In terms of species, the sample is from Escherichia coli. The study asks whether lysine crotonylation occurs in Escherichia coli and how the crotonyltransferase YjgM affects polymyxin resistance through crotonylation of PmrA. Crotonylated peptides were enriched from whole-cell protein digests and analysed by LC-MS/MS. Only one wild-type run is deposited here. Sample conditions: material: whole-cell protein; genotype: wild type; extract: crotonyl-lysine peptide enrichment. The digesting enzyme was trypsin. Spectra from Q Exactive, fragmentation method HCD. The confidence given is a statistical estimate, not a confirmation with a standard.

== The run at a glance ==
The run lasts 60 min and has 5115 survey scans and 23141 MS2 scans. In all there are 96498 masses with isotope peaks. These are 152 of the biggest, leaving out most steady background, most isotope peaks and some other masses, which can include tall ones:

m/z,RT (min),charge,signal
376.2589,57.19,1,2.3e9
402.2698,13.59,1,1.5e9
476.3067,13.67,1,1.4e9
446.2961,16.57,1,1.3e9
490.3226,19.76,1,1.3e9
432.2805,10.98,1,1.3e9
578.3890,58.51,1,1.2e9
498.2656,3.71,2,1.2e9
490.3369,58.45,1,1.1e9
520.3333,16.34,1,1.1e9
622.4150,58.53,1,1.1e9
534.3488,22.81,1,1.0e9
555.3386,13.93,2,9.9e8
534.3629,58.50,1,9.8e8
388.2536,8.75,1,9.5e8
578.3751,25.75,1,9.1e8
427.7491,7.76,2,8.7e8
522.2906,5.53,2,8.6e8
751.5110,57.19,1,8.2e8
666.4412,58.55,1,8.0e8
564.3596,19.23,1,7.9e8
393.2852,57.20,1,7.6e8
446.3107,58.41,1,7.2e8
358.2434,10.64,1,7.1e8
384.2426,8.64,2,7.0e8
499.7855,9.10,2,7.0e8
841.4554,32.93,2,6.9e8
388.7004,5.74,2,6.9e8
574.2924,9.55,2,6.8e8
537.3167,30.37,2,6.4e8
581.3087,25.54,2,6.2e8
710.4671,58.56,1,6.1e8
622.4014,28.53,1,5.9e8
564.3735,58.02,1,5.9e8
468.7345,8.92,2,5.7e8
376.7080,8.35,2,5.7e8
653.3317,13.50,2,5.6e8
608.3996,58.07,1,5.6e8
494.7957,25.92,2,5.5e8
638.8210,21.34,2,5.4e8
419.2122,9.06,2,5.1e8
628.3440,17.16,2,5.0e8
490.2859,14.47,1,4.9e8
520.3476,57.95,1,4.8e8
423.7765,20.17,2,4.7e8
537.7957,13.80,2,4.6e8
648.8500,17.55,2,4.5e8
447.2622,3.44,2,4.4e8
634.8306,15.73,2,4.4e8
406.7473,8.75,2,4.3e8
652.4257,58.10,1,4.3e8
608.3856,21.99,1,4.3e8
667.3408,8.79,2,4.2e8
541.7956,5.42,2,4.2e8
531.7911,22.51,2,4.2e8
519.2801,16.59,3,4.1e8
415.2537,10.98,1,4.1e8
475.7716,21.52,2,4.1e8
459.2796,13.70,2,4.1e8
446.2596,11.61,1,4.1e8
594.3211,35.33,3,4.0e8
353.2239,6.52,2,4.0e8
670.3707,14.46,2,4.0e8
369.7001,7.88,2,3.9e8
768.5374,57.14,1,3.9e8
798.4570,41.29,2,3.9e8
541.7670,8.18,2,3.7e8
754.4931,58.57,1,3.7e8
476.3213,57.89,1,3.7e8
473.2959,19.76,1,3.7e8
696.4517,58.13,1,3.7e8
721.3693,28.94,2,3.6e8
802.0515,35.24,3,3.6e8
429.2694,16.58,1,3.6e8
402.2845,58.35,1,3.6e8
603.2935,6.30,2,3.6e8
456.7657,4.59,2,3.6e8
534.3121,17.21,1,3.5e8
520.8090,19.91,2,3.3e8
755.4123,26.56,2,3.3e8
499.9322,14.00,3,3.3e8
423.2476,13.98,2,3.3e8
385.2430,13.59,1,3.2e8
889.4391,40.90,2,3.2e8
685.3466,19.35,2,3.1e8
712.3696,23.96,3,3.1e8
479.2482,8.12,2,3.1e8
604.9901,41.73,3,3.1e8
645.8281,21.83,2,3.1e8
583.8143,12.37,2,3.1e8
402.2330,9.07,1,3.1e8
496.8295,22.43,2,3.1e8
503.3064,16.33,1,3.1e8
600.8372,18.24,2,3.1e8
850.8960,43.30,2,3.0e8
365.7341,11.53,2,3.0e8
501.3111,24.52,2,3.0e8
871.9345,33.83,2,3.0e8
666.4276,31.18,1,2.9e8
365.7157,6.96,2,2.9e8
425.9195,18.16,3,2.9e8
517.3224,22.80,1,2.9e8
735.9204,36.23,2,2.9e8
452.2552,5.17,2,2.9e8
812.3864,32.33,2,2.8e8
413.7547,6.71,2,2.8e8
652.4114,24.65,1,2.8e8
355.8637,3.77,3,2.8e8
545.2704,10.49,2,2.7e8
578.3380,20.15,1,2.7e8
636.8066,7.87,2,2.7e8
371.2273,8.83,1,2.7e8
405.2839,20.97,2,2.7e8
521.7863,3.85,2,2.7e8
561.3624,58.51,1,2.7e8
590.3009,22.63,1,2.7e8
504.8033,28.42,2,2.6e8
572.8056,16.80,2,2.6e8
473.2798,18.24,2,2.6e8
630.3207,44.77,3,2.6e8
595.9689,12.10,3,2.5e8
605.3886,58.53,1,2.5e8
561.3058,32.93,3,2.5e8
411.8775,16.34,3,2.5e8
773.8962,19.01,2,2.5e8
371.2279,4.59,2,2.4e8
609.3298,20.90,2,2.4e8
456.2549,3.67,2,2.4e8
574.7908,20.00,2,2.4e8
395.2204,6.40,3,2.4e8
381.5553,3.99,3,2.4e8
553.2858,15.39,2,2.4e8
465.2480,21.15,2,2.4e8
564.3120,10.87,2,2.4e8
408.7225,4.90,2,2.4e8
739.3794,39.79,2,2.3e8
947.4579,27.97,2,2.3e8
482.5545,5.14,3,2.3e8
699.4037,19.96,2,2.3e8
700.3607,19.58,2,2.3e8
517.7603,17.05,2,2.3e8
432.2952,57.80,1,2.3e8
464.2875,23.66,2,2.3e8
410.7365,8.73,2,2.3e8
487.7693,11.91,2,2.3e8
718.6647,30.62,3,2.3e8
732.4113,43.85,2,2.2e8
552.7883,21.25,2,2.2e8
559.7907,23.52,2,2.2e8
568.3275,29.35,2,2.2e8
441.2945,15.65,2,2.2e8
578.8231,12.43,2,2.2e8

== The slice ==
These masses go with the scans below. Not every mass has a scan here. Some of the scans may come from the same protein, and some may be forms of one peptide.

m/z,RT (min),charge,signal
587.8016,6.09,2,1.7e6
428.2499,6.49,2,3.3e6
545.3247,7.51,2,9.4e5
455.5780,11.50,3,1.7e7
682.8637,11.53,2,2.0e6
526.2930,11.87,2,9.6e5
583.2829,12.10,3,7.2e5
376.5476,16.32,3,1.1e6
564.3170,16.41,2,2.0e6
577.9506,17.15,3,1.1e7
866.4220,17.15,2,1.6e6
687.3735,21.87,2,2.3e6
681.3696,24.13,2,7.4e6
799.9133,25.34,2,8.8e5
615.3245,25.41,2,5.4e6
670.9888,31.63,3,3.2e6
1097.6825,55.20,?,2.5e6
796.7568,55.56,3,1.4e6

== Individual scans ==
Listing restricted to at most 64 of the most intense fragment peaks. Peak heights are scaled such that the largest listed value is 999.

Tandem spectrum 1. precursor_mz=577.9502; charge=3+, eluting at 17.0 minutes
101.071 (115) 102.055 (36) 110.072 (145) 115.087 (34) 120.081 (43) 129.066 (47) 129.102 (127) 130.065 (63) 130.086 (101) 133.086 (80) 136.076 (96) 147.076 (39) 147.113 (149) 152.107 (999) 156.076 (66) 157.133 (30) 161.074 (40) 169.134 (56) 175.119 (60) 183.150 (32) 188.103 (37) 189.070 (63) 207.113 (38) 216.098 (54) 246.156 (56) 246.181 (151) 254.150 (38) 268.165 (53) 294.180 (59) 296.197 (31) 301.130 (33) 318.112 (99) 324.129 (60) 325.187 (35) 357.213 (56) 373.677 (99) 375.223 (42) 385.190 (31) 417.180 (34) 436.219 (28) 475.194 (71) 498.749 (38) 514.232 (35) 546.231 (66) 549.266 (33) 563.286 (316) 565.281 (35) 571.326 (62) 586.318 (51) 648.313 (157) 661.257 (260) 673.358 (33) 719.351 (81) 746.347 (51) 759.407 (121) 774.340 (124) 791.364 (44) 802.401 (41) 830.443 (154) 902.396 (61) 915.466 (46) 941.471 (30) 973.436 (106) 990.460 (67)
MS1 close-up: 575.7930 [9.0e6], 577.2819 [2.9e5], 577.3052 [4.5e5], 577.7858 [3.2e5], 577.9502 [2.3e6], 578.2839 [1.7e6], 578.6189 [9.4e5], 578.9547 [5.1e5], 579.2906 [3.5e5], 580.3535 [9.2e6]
Proposed sequence: SSYHADLQAK(+68.03)GMEVK, confident, 99%
Marked peaks: [(101.071, "imm(Q)"), (102.055, "imm(E)"), (110.072, "imm(H)"), (129.102, "y1-H2O"), (130.086, "y1-NH3"), (136.076, "imm(Y)"), (147.076, "a2"), (147.113, "y1"), (246.181, "y2"), (318.112, "int(GME)"), (324.129, "int(HAD)"), (325.187, "int(AK(+68.03)G)"), (357.213, "y3-H2O"), (375.223, "y3"), (385.190, "int(K(+68.03)GM)"), (417.180, "int(GMEV)"), (475.194, "b4"), (514.232, "int(K(+68.03)GME)"), (546.231, "b5"), (563.286, "y5"), (661.257, "b6"), (746.347, "a7"), (759.407, "y6"), (774.340, "b7"), (830.443, "y7"), (902.396, "b8"), (941.471, "y8-NH3"), (973.436, "b9")]

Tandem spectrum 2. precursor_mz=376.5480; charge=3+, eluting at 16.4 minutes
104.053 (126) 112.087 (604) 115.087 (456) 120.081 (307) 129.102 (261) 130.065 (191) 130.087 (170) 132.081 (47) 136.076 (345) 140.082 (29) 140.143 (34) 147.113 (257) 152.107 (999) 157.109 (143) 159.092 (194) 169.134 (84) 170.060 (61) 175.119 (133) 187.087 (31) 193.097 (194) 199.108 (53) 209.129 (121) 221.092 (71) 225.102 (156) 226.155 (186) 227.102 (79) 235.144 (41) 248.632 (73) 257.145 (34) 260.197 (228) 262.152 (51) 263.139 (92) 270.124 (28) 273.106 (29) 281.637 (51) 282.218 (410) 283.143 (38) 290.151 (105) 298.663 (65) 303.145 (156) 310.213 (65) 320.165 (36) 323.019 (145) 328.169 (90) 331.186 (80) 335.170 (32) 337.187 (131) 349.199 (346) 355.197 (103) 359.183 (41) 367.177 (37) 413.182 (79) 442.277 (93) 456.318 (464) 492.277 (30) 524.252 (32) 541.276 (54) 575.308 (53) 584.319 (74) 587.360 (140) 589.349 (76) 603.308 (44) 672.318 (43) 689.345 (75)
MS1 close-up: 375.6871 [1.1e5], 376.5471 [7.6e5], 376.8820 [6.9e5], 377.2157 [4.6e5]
Proposed sequence: KPEWMK(+68.03)IK, confident, 99%
Marked peaks: [(104.053, "imm(M)"), (129.102, "y1-H2O"), (130.087, "y1-NH3"), (147.113, "y1"), (159.092, "imm(W)"), (209.129, "b2-NH3"), (226.155, "b2"), (260.197, "y2"), (337.187, "b3-H2O"), (355.197, "b3"), (413.182, "int(PEW)"), (456.318, "y3"), (524.252, "b4-NH3"), (541.276, "b4"), (587.360, "y4"), (672.318, "b5")]

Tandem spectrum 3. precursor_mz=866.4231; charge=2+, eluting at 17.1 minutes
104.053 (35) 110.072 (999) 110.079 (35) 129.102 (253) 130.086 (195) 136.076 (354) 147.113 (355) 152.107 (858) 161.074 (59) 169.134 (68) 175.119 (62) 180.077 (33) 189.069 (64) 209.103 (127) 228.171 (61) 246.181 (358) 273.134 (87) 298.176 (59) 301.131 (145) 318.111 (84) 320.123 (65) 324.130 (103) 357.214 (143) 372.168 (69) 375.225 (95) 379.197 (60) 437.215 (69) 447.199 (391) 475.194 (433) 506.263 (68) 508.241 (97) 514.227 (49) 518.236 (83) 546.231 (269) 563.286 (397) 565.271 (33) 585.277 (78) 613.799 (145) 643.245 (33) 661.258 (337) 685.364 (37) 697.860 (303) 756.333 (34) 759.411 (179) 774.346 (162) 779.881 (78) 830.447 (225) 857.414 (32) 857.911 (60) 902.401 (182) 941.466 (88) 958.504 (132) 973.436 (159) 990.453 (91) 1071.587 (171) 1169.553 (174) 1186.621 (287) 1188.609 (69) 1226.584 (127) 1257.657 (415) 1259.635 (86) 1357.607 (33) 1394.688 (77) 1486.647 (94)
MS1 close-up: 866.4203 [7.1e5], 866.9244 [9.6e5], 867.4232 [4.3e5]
The same neutral mass as scan 1, at another charge and at about the same time. Recurring here: that scan's b8, b9, y1, y2, y3, y5, y6 and y7.
Proposed sequence: SSYHADLQAK(+68.03)GMEVK, confident, 99%
Marked peaks: [(104.053, "imm(M)"), (110.072, "imm(H)"), (129.102, "y1-H2O"), (130.086, "y1-NH3"), (136.076, "imm(Y)"), (147.113, "y1"), (161.074, "int(GM-CO)"), (189.069, "int(GM)"), (209.103, "int(HA)"), (228.171, "y2-H2O"), (246.181, "y2"), (273.134, "int(YH-CO)"), (301.131, "int(YH)"), (318.111, "int(GME)"), (320.123, "b3-H2O"), (324.130, "int(HAD)"), (357.214, "y3-H2O"), (372.168, "int(YHA)"), (375.225, "y3"), (437.215, "int(HADL)"), (447.199, "a4"), (475.194, "b4"), (506.263, "y4"), (518.236, "a5"), (546.231, "b5"), (563.286, "y5"), (585.277, "b10++"), (613.799, "b11++"), (643.245, "b6-H2O"), (661.258, "b6"), (697.860, "y12++"), (756.333, "b7-H2O"), (759.411, "y6"), (774.346, "b7"), (830.447, "y7"), (857.414, "parent-H2O++"), (857.911, "parent-NH3++"), (902.401, "b8"), (941.466, "y8-NH3"), (958.504, "y8"), (973.436, "b9"), (1071.587, "y9"), (1169.553, "b10"), (1186.621, "y10"), (1226.584, "b11"), (1257.657, "y11"), (1357.607, "b12"), (1394.688, "y12"), (1486.647, "b13")]

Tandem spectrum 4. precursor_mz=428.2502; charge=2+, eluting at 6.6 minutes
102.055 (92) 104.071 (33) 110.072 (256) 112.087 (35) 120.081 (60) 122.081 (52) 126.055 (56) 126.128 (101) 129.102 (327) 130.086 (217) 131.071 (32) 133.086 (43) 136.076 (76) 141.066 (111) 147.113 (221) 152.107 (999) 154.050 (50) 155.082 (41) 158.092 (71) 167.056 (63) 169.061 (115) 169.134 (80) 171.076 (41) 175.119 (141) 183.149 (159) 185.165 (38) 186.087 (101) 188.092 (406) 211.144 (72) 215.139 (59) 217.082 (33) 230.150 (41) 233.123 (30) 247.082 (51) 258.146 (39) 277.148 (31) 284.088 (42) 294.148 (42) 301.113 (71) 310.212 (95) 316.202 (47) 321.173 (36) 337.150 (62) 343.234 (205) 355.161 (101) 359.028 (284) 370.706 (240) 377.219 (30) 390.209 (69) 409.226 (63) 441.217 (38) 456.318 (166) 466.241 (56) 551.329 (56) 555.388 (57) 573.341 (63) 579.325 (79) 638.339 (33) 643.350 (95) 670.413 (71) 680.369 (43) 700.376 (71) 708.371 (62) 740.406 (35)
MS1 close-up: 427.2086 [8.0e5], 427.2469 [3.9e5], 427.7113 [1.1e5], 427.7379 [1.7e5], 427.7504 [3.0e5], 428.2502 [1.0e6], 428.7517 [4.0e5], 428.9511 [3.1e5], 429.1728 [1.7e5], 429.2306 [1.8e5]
Proposed sequence: ANDVLK(+68.03)K, confident, 99%
Marked peaks: [(129.102, "y1-H2O"), (130.086, "y1-NH3"), (147.113, "y1"), (158.092, "a2"), (169.061, "b2-NH3"), (186.087, "b2"), (284.088, "b3-NH3"), (301.113, "b3"), (343.234, "y2"), (456.318, "y3"), (555.388, "y4"), (670.413, "y5")]

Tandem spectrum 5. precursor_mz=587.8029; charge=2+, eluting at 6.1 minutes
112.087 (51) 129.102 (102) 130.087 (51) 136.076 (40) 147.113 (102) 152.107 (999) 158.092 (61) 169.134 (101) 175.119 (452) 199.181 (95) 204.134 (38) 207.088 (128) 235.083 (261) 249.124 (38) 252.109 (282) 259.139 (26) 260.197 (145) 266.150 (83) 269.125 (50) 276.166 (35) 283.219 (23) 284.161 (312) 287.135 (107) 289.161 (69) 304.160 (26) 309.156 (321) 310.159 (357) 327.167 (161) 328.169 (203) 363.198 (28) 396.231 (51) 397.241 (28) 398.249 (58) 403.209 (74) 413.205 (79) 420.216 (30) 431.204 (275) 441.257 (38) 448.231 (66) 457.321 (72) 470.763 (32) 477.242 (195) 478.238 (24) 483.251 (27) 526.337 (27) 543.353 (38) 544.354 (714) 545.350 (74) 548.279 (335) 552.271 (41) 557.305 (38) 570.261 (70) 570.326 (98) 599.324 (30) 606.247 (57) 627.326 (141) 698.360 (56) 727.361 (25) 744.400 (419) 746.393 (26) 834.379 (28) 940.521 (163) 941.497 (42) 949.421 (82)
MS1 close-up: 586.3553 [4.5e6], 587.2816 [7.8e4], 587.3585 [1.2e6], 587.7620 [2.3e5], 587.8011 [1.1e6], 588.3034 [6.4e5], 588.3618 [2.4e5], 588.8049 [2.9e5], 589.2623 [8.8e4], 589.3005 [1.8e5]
Proposed sequence: M(+15.99)SK(+68.03)PIVMER, unlikely, 35%
Marked peaks: [(112.087, "imm(R-NH3)"), (158.092, "y1-NH3"), (175.119, "y1"), (287.135, "y2-NH3"), (304.160, "y2"), (470.763, "y7++"), (744.400, "y6"), (940.521, "y7")]

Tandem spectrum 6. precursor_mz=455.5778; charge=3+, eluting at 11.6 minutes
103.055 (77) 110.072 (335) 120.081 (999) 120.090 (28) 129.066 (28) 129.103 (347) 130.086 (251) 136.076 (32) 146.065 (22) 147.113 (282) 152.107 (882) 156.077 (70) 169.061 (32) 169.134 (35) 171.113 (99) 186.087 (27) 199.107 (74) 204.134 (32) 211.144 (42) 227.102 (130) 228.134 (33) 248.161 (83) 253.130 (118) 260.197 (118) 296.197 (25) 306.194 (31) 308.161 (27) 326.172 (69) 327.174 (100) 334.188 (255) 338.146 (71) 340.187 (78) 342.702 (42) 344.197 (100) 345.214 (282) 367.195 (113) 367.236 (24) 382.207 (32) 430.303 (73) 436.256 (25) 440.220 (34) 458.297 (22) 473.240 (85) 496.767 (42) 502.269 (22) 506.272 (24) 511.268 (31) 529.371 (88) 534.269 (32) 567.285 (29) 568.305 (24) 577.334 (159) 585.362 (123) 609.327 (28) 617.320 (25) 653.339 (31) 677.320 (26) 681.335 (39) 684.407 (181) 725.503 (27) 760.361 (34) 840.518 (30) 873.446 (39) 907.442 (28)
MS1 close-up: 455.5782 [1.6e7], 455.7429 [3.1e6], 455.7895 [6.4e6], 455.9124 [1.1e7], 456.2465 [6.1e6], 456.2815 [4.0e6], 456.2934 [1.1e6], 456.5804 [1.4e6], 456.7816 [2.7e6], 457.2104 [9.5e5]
Proposed sequence: FK(+68.03)EAHPEIPTK, confident, 99%
Marked peaks: [(110.072, "imm(H)"), (120.081, "imm(F)"), (129.103, "y1-H2O"), (130.086, "y1-NH3"), (147.113, "y1"), (171.113, "int(PT-CO)"), (199.107, "int(PT)"), (211.144, "int(IP)"), (227.102, "int(PE)"), (248.161, "y2"), (308.161, "int(K(+68.03)E-H2O)"), (326.172, "int(K(+68.03)E)"), (327.174, "b2-NH3"), (334.188, "y6-NH3++"), (338.146, "int(EAH)"), (340.187, "int(PEI)"), (342.702, "y6++"), (344.197, "b2"), (345.214, "y3"), (458.297, "y4"), (473.240, "b3"), (502.269, "y9-H2O++"), (511.268, "y9++"), (534.269, "int(K(+68.03)EAH)"), (609.327, "y10++"), (653.339, "a5"), (681.335, "b5")]

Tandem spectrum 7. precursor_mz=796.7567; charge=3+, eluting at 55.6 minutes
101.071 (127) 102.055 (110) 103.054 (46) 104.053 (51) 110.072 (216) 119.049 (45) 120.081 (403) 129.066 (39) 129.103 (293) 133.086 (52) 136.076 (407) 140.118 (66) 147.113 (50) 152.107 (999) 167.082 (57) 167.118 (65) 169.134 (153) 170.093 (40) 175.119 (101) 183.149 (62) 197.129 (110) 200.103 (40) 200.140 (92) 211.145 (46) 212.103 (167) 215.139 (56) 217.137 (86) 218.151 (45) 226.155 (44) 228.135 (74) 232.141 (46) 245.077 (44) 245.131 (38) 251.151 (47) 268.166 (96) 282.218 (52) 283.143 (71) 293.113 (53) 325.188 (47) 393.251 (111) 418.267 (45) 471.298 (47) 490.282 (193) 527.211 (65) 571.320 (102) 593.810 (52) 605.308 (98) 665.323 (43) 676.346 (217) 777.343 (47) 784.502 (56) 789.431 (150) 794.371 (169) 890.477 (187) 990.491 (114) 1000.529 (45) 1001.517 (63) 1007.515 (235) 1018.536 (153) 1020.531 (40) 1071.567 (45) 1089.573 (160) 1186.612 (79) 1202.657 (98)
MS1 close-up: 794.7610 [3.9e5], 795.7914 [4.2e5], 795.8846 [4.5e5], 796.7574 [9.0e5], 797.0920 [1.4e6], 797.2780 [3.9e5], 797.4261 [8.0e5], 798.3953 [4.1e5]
Proposed sequence: PVAPDANEPVK(+68.03)LAQTIADMALR, probable, 90%
Marked peaks: [(101.071, "imm(Q)"), (102.055, "imm(E)"), (104.053, "imm(M)"), (169.134, "a2"), (175.119, "y1"), (197.129, "b2"), (268.166, "b3"), (393.251, "int(PVK(+68.03))"), (490.282, "y4"), (527.211, "int(PDANE)"), (593.810, "b11++"), (605.308, "y5"), (665.323, "b7"), (676.346, "y6"), (777.343, "b8-NH3"), (789.431, "y7"), (794.371, "b8"), (890.477, "y8"), (990.491, "b10"), (1000.529, "y9-H2O"), (1001.517, "y9-NH3"), (1018.536, "y9"), (1071.567, "y10-H2O"), (1089.573, "y10"), (1186.612, "b11"), (1202.657, "y11")]

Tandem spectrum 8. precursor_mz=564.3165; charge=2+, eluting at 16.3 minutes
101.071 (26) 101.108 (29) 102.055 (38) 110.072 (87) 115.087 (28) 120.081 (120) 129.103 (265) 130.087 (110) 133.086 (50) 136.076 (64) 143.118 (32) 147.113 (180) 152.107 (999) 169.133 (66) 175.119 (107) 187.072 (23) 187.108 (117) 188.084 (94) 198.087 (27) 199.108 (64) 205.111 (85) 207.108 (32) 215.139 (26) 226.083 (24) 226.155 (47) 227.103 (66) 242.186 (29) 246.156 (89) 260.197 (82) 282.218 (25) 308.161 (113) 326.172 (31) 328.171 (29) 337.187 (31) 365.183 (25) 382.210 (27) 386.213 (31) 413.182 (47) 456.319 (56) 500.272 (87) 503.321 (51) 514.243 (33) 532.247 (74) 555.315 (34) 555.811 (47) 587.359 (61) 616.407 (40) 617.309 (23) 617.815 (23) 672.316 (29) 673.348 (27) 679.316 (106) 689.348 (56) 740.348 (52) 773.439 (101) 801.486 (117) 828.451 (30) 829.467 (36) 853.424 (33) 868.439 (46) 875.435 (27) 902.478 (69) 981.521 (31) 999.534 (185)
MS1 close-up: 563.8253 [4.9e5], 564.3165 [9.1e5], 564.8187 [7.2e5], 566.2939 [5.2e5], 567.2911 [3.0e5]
The same neutral mass as scan 2, at another charge and at about the same time. Shared peaks include that scan's b2, b5, y1, y2, y3 and y4.
Proposed sequence: KPEWMK(+68.03)IK, confident, 99%
Marked peaks: [(101.108, "a1"), (102.055, "imm(E)"), (129.103, "y1-H2O"), (130.087, "y1-NH3"), (147.113, "y1"), (226.155, "b2"), (242.186, "y2-H2O"), (260.197, "y2"), (337.187, "b3-H2O"), (413.182, "int(PEW)"), (456.319, "y3"), (500.272, "y7++"), (555.315, "parent-H2O++"), (555.811, "parent-H2O++ isotope"), (587.359, "y4"), (672.316, "b5"), (740.348, "int(PEWMK(+68.03))"), (773.439, "y5"), (853.424, "int(PEWMK(+68.03)I)"), (868.439, "b6"), (902.478, "y6"), (981.521, "b7"), (999.534, "y7")]

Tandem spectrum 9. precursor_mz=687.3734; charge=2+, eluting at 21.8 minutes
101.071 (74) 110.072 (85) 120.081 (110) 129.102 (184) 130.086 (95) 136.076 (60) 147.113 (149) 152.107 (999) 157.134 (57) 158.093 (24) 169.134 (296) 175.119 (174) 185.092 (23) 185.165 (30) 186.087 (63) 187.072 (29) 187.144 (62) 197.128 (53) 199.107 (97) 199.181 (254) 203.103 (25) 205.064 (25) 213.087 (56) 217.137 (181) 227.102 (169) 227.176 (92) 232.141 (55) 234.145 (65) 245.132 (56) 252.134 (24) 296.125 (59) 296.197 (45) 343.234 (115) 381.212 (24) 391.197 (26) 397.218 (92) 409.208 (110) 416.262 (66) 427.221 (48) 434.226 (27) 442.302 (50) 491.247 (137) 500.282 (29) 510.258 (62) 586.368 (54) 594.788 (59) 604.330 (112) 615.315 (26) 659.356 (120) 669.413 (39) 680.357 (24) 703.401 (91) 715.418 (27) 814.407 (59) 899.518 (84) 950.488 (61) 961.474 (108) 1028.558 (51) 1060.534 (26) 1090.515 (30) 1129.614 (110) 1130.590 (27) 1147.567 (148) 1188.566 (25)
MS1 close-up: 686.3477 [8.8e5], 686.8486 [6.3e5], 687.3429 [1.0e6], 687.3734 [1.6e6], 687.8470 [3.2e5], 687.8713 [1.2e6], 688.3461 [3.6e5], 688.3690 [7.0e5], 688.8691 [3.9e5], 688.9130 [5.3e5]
Proposed sequence: LLSDTEC(+57.02)LVK(+68.03)K, probable, 90%
Marked peaks: [(129.102, "y1-H2O"), (130.086, "y1-NH3"), (147.113, "y1"), (199.181, "a2"), (227.176, "b2"), (296.197, "b3-H2O"), (343.234, "y2"), (442.302, "y3"), (715.418, "y5"), (1060.534, "y8"), (1147.567, "y9")]

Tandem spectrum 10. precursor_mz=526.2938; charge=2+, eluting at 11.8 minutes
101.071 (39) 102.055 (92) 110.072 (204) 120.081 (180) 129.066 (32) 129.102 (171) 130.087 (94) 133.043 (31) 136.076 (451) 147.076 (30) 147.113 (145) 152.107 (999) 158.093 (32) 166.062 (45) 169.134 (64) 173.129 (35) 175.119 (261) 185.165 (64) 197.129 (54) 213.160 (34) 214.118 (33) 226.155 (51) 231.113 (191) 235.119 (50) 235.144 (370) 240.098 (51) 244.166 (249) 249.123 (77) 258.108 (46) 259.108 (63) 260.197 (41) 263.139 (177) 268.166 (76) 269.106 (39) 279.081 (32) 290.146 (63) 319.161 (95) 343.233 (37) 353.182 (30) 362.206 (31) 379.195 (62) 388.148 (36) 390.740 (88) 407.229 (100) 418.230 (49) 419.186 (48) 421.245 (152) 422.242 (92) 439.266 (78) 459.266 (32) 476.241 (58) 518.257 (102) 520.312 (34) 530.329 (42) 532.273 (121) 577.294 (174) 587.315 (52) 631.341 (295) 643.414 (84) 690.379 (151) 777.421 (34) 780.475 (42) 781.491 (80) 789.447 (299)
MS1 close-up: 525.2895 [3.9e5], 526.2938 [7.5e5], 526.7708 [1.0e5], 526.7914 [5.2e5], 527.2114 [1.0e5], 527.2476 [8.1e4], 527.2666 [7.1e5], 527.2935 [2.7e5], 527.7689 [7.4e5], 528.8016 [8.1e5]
Proposed sequence: YVVITSVDR, confident, 99%
Marked peaks: [(136.076, "imm(Y)"), (158.093, "y1-NH3"), (175.119, "y1"), (235.144, "a2"), (263.139, "b2"), (290.146, "y2"), (362.206, "b3"), (577.294, "y5"), (690.379, "y6"), (789.447, "y7")]

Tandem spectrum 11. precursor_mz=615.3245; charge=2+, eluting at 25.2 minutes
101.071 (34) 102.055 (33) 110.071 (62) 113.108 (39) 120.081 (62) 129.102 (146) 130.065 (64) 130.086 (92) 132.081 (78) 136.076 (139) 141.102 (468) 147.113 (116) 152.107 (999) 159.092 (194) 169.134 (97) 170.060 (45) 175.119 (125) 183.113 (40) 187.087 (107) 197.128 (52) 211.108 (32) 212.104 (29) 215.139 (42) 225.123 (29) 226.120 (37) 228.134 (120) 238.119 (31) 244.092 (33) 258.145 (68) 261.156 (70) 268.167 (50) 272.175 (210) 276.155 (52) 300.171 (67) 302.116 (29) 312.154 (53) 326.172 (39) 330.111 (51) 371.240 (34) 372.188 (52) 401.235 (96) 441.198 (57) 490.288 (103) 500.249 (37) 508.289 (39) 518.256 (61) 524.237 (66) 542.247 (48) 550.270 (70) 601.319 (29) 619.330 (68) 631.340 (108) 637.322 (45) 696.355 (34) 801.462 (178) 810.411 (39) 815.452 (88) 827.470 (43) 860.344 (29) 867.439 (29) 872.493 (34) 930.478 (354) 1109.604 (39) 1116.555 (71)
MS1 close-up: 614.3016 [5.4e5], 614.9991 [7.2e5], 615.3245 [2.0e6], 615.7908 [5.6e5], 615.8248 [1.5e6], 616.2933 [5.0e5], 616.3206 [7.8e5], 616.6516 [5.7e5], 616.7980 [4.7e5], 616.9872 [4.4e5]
Proposed sequence: LWDK(+68.03)ETLEK, confident, 99%
Marked peaks: [(102.055, "imm(E)"), (129.102, "y1-H2O"), (130.086, "y1-NH3"), (147.113, "y1"), (159.092, "imm(W)"), (258.145, "y2-H2O"), (272.175, "a2"), (276.155, "y2"), (300.171, "b2"), (441.198, "int(DK(+68.03)E)"), (490.288, "y4"), (542.247, "int(DK(+68.03)ET)"), (550.270, "y8-NH3++"), (601.319, "y5-H2O"), (619.330, "y5"), (815.452, "y6"), (930.478, "y7"), (1116.555, "y8")]

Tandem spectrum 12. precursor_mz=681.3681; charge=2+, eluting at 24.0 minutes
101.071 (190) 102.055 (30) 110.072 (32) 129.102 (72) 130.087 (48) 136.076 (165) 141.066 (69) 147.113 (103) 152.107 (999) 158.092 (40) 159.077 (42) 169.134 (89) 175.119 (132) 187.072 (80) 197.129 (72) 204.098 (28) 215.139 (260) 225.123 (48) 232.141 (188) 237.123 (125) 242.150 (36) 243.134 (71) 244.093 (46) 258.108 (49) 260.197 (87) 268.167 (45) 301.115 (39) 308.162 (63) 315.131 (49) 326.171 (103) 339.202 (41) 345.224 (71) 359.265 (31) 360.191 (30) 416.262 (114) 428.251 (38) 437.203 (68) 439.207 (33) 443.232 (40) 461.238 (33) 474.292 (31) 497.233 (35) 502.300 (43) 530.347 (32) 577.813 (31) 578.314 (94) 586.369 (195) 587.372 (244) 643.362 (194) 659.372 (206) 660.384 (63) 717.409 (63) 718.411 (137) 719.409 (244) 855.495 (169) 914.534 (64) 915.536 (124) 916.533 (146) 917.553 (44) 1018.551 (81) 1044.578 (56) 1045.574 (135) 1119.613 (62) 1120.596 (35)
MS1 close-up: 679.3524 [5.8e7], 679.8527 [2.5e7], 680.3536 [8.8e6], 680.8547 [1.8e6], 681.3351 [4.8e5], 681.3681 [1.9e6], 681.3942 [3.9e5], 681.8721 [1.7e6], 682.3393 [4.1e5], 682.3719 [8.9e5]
Proposed sequence: ELTYK(+68.03)ANDVLK, confident, 99%
Marked peaks: [(102.055, "a1"), (129.102, "y1-H2O"), (130.087, "y1-NH3"), (136.076, "imm(Y)"), (147.113, "y1"), (215.139, "a2"), (225.123, "b2-H2O"), (243.134, "b2"), (260.197, "y2"), (301.115, "int(AND)"), (326.171, "b3-H2O"), (359.265, "y3"), (428.251, "y7++"), (443.232, "int(TYK(+68.03)-H2O)"), (461.238, "int(TYK(+68.03))"), (474.292, "y4"), (497.233, "int(K(+68.03)AND)"), (659.372, "y6"), (855.495, "y7"), (1018.551, "y8"), (1119.613, "y9")]

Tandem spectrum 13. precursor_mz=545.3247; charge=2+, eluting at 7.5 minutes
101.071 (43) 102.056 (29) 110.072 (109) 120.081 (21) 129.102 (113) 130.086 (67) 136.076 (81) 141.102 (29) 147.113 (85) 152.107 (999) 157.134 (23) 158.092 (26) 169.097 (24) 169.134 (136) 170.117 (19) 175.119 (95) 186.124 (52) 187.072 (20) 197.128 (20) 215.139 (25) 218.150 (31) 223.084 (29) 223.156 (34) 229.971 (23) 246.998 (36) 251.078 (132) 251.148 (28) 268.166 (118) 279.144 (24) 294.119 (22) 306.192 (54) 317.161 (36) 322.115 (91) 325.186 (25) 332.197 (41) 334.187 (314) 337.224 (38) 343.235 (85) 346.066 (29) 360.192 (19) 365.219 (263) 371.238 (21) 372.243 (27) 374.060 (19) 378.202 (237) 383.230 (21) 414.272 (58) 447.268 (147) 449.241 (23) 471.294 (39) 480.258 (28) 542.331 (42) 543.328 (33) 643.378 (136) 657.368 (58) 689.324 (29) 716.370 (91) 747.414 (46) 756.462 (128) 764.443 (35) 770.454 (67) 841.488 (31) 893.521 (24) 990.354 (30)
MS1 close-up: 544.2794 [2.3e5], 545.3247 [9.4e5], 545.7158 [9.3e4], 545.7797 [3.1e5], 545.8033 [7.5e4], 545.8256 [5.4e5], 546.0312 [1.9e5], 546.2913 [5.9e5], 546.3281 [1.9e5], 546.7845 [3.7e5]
Proposed sequence: unassigned

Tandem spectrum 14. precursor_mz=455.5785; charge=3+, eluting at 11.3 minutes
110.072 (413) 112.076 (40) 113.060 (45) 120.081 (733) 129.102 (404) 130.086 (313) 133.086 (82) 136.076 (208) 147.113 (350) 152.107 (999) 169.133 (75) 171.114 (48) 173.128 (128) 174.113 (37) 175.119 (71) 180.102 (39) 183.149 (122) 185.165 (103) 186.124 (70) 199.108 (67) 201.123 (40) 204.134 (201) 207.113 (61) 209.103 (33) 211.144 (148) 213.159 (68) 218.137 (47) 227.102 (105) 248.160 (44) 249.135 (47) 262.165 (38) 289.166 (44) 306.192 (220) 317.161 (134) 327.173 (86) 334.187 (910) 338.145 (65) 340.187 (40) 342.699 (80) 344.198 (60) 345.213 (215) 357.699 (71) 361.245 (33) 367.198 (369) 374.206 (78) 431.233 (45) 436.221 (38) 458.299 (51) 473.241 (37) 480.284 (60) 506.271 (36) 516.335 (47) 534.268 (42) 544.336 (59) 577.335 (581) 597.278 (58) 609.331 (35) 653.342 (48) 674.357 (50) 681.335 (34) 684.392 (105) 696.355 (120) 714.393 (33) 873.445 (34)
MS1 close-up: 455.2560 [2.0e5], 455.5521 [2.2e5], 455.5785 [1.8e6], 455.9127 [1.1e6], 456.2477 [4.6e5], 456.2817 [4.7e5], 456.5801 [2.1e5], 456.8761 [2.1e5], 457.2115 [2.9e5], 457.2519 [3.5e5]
The same precursor as scan 6 and at about the same time. Shared peaks include that scan's b3, b5, y1, y2, y3, y4, y6++ and y10++.
Proposed sequence: FK(+68.03)EAHPEIPTK, confident, 99%
Marked peaks: [(110.072, "imm(H)"), (120.081, "imm(F)"), (129.102, "y1-H2O"), (130.086, "y1-NH3"), (147.113, "y1"), (248.160, "y2"), (327.173, "b2-NH3"), (334.187, "y6-NH3++"), (338.145, "int(EAH)"), (340.187, "int(PEI)"), (342.699, "y6++"), (344.198, "b2"), (345.213, "y3"), (458.299, "y4"), (473.241, "b3"), (534.268, "int(K(+68.03)EAH)"), (609.331, "y10++"), (653.342, "a5"), (681.335, "b5"), (684.392, "y6")]

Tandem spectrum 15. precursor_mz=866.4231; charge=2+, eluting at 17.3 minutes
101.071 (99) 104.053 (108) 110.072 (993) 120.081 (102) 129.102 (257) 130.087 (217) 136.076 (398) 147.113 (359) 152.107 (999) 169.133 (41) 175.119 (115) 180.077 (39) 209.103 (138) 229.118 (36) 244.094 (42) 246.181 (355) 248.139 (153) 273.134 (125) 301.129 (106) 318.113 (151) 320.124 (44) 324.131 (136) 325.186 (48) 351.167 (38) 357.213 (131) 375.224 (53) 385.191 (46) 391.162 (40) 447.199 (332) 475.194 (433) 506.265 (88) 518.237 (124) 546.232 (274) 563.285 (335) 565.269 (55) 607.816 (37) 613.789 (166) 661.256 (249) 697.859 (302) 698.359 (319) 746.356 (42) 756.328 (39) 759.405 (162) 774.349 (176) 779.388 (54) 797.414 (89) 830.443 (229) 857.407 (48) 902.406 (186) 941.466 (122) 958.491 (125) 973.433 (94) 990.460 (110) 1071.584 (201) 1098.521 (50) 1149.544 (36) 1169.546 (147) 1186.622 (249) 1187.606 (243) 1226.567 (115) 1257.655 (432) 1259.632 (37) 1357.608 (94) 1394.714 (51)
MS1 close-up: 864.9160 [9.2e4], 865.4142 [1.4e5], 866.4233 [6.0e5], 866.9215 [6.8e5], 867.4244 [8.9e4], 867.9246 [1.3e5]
The same precursor as scan 3 and at about the same time. The peaks in common include that scan's y6, y7, y8, y9, y10, y11, y12 and y12++.
Proposed sequence: SSYHADLQAK(+68.03)GMEVK, confident, 99%
Marked peaks: [(101.071, "imm(Q)"), (104.053, "imm(M)"), (110.072, "imm(H)"), (129.102, "y1-H2O"), (130.087, "y1-NH3"), (136.076, "imm(Y)"), (147.113, "y1"), (209.103, "int(HA)"), (229.118, "int(DL)"), (246.181, "y2"), (273.134, "int(YH-CO)"), (301.129, "int(YH)"), (318.113, "int(GME)"), (320.124, "b3-H2O"), (324.131, "int(HAD)"), (325.186, "int(AK(+68.03)G)"), (357.213, "y3-H2O"), (375.224, "y3"), (385.191, "int(K(+68.03)GM)"), (447.199, "a4"), (475.194, "b4"), (506.265, "y4"), (518.237, "a5"), (546.232, "b5"), (563.285, "y5"), (613.789, "b11++"), (661.256, "b6"), (697.859, "y12++"), (698.359, "y12++ isotope"), (756.328, "b7-H2O"), (759.405, "y6"), (774.349, "b7"), (779.388, "y13++"), (830.443, "y7"), (857.407, "parent-H2O++"), (902.406, "b8"), (941.466, "y8-NH3"), (958.491, "y8"), (973.433, "b9"), (1071.584, "y9"), (1169.546, "b10"), (1186.622, "y10"), (1226.567, "b11"), (1257.655, "y11"), (1357.608, "b12"), (1394.714, "y12")]

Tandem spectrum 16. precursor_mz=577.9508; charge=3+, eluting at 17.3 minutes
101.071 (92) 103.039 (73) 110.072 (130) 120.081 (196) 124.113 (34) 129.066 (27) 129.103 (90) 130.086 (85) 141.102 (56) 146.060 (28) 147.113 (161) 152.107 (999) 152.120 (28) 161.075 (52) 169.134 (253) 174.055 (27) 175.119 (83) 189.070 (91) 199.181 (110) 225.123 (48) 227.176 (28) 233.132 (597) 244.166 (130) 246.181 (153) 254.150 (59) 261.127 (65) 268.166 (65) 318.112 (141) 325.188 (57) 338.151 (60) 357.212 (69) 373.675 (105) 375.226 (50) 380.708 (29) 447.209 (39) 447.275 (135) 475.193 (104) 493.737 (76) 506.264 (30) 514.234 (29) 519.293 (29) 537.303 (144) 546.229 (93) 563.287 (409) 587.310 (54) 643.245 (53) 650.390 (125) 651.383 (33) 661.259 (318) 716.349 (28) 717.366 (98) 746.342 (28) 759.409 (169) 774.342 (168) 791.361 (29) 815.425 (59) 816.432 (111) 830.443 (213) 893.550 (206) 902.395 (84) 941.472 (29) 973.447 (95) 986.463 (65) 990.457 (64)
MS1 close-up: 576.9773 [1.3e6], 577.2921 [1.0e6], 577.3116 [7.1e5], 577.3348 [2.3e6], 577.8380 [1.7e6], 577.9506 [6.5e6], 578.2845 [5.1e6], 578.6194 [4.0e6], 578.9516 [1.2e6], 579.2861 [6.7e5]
Same neutral mass as scan 3, in a different charge state and at about the same time. Recurring here: that scan's b9, y1, y2, y3, y4, y5, y6 and y7.
Proposed sequence: SSYHADLQAK(+68.03)GMEVK, confident, 99%
Marked peaks: [(101.071, "imm(Q)"), (110.072, "imm(H)"), (129.103, "y1-H2O"), (130.086, "y1-NH3"), (147.113, "y1"), (246.181, "y2"), (318.112, "int(GME)"), (325.188, "int(AK(+68.03)G)"), (357.212, "y3-H2O"), (375.226, "y3"), (475.193, "b4"), (506.264, "y4"), (514.234, "int(K(+68.03)GME)"), (546.229, "b5"), (563.287, "y5"), (643.245, "b6-H2O"), (661.259, "b6"), (746.342, "a7"), (759.409, "y6"), (774.342, "b7"), (830.443, "y7"), (902.395, "b8"), (941.472, "y8-NH3"), (973.447, "b9")]

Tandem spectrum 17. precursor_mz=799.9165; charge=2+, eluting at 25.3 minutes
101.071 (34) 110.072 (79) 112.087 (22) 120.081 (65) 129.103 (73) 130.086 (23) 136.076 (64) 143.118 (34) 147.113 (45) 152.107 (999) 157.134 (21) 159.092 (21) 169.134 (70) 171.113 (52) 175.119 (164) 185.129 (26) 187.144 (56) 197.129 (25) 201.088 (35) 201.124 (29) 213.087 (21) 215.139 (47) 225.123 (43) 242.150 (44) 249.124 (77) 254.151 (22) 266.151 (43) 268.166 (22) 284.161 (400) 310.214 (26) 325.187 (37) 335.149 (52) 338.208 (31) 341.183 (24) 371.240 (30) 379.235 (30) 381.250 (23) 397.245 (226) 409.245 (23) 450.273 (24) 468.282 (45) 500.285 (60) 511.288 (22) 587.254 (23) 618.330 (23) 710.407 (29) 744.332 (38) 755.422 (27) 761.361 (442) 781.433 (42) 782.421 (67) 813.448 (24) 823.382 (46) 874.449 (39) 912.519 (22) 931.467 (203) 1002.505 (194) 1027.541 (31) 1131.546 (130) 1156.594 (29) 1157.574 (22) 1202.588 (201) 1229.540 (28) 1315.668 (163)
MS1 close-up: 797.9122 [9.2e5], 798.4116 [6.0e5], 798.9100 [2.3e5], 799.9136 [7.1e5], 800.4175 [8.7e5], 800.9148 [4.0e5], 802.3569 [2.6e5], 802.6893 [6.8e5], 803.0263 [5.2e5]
Proposed sequence: SK(+68.03)LAEAGIPTQMER, probable, 90%
Marked peaks: [(101.071, "imm(Q)"), (112.087, "imm(R-NH3)"), (143.118, "int(GI-CO)"), (157.134, "int(LA-CO)"), (171.113, "int(GI)"), (175.119, "y1"), (185.129, "int(LA)"), (201.088, "int(AE)"), (242.150, "int(AGI)"), (266.151, "b2-H2O"), (268.166, "int(GIP)"), (284.161, "b2"), (310.214, "int(K(+68.03)L)"), (379.235, "b3-H2O"), (381.250, "int(K(+68.03)LA)"), (397.245, "b3"), (450.273, "b4-H2O"), (468.282, "b4"), (587.254, "int(PTQME)"), (744.332, "y6-NH3"), (761.361, "y6"), (874.449, "y7"), (931.467, "y8"), (1002.505, "y9"), (1131.546, "y10"), (1202.588, "y11"), (1315.668, "y12")]

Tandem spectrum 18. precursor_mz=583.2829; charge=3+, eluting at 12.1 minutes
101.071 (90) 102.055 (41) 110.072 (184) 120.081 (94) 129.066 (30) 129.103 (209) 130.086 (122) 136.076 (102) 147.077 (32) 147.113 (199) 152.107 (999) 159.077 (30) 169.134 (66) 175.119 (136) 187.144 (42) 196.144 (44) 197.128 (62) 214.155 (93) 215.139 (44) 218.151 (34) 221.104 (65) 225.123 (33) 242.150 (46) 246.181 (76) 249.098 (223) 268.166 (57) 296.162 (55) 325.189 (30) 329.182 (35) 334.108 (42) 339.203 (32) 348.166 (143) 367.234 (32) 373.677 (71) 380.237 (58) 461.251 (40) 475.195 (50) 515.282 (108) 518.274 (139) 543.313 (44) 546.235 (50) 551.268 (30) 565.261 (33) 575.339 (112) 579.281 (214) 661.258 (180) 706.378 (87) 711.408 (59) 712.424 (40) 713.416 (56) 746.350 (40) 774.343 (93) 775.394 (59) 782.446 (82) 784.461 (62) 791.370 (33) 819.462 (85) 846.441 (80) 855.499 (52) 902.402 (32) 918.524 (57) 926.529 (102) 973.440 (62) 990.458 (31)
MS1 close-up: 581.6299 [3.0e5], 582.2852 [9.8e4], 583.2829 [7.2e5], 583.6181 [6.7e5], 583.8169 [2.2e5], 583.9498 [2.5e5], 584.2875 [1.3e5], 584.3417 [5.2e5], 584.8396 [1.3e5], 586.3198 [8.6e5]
Relative to scan 3, this peptide measures about 16.00 Da heavier. The peaks in common include scan 3's b4, b5, b6, b7, b8, b9, y1 and y2. Moved by the same mass: scan 3's y5 to 579.281, y7 to 846.441.
Proposed sequence: SSYHADLQAK(+68.03)GM(+15.99)EVK, confident, 99%
Marked peaks: [(101.071, "imm(Q)"), (102.055, "imm(E)"), (110.072, "imm(H)"), (129.103, "y1-H2O"), (130.086, "y1-NH3"), (136.076, "imm(Y)"), (147.077, "a2"), (147.113, "y1"), (246.181, "y2"), (325.189, "int(AK(+68.03)G)"), (334.108, "int(GM(+15.99)E)"), (475.195, "b4"), (515.282, "y5-CH4SO"), (546.235, "b5"), (579.281, "y5"), (661.258, "b6"), (711.408, "y6-CH4SO"), (746.350, "a7"), (774.343, "b7"), (782.446, "y7-CH4SO"), (846.441, "y7"), (902.402, "b8"), (973.440, "b9")]

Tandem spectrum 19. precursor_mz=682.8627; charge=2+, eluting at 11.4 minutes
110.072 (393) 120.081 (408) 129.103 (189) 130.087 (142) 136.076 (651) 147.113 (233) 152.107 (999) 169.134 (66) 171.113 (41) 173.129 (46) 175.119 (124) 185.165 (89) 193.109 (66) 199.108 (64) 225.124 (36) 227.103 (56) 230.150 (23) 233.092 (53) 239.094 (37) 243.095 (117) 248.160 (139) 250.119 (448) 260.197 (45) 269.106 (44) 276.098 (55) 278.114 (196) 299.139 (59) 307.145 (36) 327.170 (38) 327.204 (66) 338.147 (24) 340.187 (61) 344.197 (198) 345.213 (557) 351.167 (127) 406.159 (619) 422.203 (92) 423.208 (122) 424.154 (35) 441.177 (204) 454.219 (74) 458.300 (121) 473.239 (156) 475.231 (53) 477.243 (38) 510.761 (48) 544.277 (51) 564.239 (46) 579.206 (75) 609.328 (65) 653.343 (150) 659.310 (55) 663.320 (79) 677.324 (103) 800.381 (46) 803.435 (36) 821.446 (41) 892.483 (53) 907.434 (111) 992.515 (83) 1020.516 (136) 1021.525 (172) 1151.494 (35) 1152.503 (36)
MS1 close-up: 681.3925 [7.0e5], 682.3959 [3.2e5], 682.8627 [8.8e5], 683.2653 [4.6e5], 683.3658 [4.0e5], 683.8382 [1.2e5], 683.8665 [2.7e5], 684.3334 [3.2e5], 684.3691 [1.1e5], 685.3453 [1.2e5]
Same neutral mass as scan 6, at another charge and at about the same time. Shared peaks include scan 6's b2, b3, y1, y2, y3, y4 and y10++.
Proposed sequence: FK(+68.03)EAHPEIPTK, confident, 99%
Marked peaks: [(110.072, "imm(H)"), (120.081, "imm(F)"), (129.103, "y1-H2O"), (130.087, "y1-NH3"), (147.113, "y1"), (230.150, "y2-H2O"), (248.160, "y2"), (327.170, "b2-NH3"), (327.204, "y3-H2O"), (338.147, "int(EAH)"), (340.187, "int(PEI)"), (344.197, "b2"), (345.213, "y3"), (454.219, "b7++"), (458.300, "y4"), (473.239, "b3"), (477.243, "int(HPEI)"), (510.761, "b8++"), (544.277, "b4"), (609.328, "y10++"), (663.320, "b5-H2O"), (803.435, "y7-H2O"), (821.446, "y7"), (892.483, "y8"), (907.434, "b7"), (992.515, "a8"), (1020.516, "b8"), (1021.525, "y9")]

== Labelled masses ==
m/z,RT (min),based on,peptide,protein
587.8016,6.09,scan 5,M(+15.99)SK(+68.03)PIVMER (only a guess),"lipA, if the peptide is right"
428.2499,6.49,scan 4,ANDVLK(+68.03)K,purC
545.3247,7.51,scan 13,unassigned,-
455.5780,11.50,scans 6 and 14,FK(+68.03)EAHPEIPTK,lipA
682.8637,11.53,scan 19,FK(+68.03)EAHPEIPTK,lipA
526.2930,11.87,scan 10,YVVITSVDR,lipA
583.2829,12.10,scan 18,SSYHADLQAK(+68.03)GM(+15.99)EVK,lipA
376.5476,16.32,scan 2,KPEWMK(+68.03)IK,lipA
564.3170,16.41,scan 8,KPEWMK(+68.03)IK,lipA
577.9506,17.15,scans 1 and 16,SSYHADLQAK(+68.03)GMEVK,lipA
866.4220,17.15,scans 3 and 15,SSYHADLQAK(+68.03)GMEVK,lipA
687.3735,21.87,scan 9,LLSDTEC(+57.02)LVK(+68.03)K,purC
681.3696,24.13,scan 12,ELTYK(+68.03)ANDVLK,purC
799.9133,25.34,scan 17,SK(+68.03)LAEAGIPTQMER,purC
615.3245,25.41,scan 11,LWDK(+68.03)ETLEK,purC
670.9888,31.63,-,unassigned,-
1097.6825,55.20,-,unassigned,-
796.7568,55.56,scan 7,PVAPDANEPVK(+68.03)LAQTIADMALR,lipA

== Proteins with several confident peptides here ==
- Scans 1, 2, 3, 6, 7, 8, 10, 14, 15, 16, 18 and 19: 5 peptides of Lipoyl synthase (lipA, P60718). These scans cover residues 37-44, 108-138, 221-231 and 307-321 of its 321 residues. Scan 5 may belong here too.
- Scans 4, 9, 11, 12 and 17: 5 peptides of Phosphoribosylaminoimidazole-succinocarboxamide synthase (purC, P0A7D9). These scans cover residues 59-83, 153-164 and 200-208 of its 237 residues.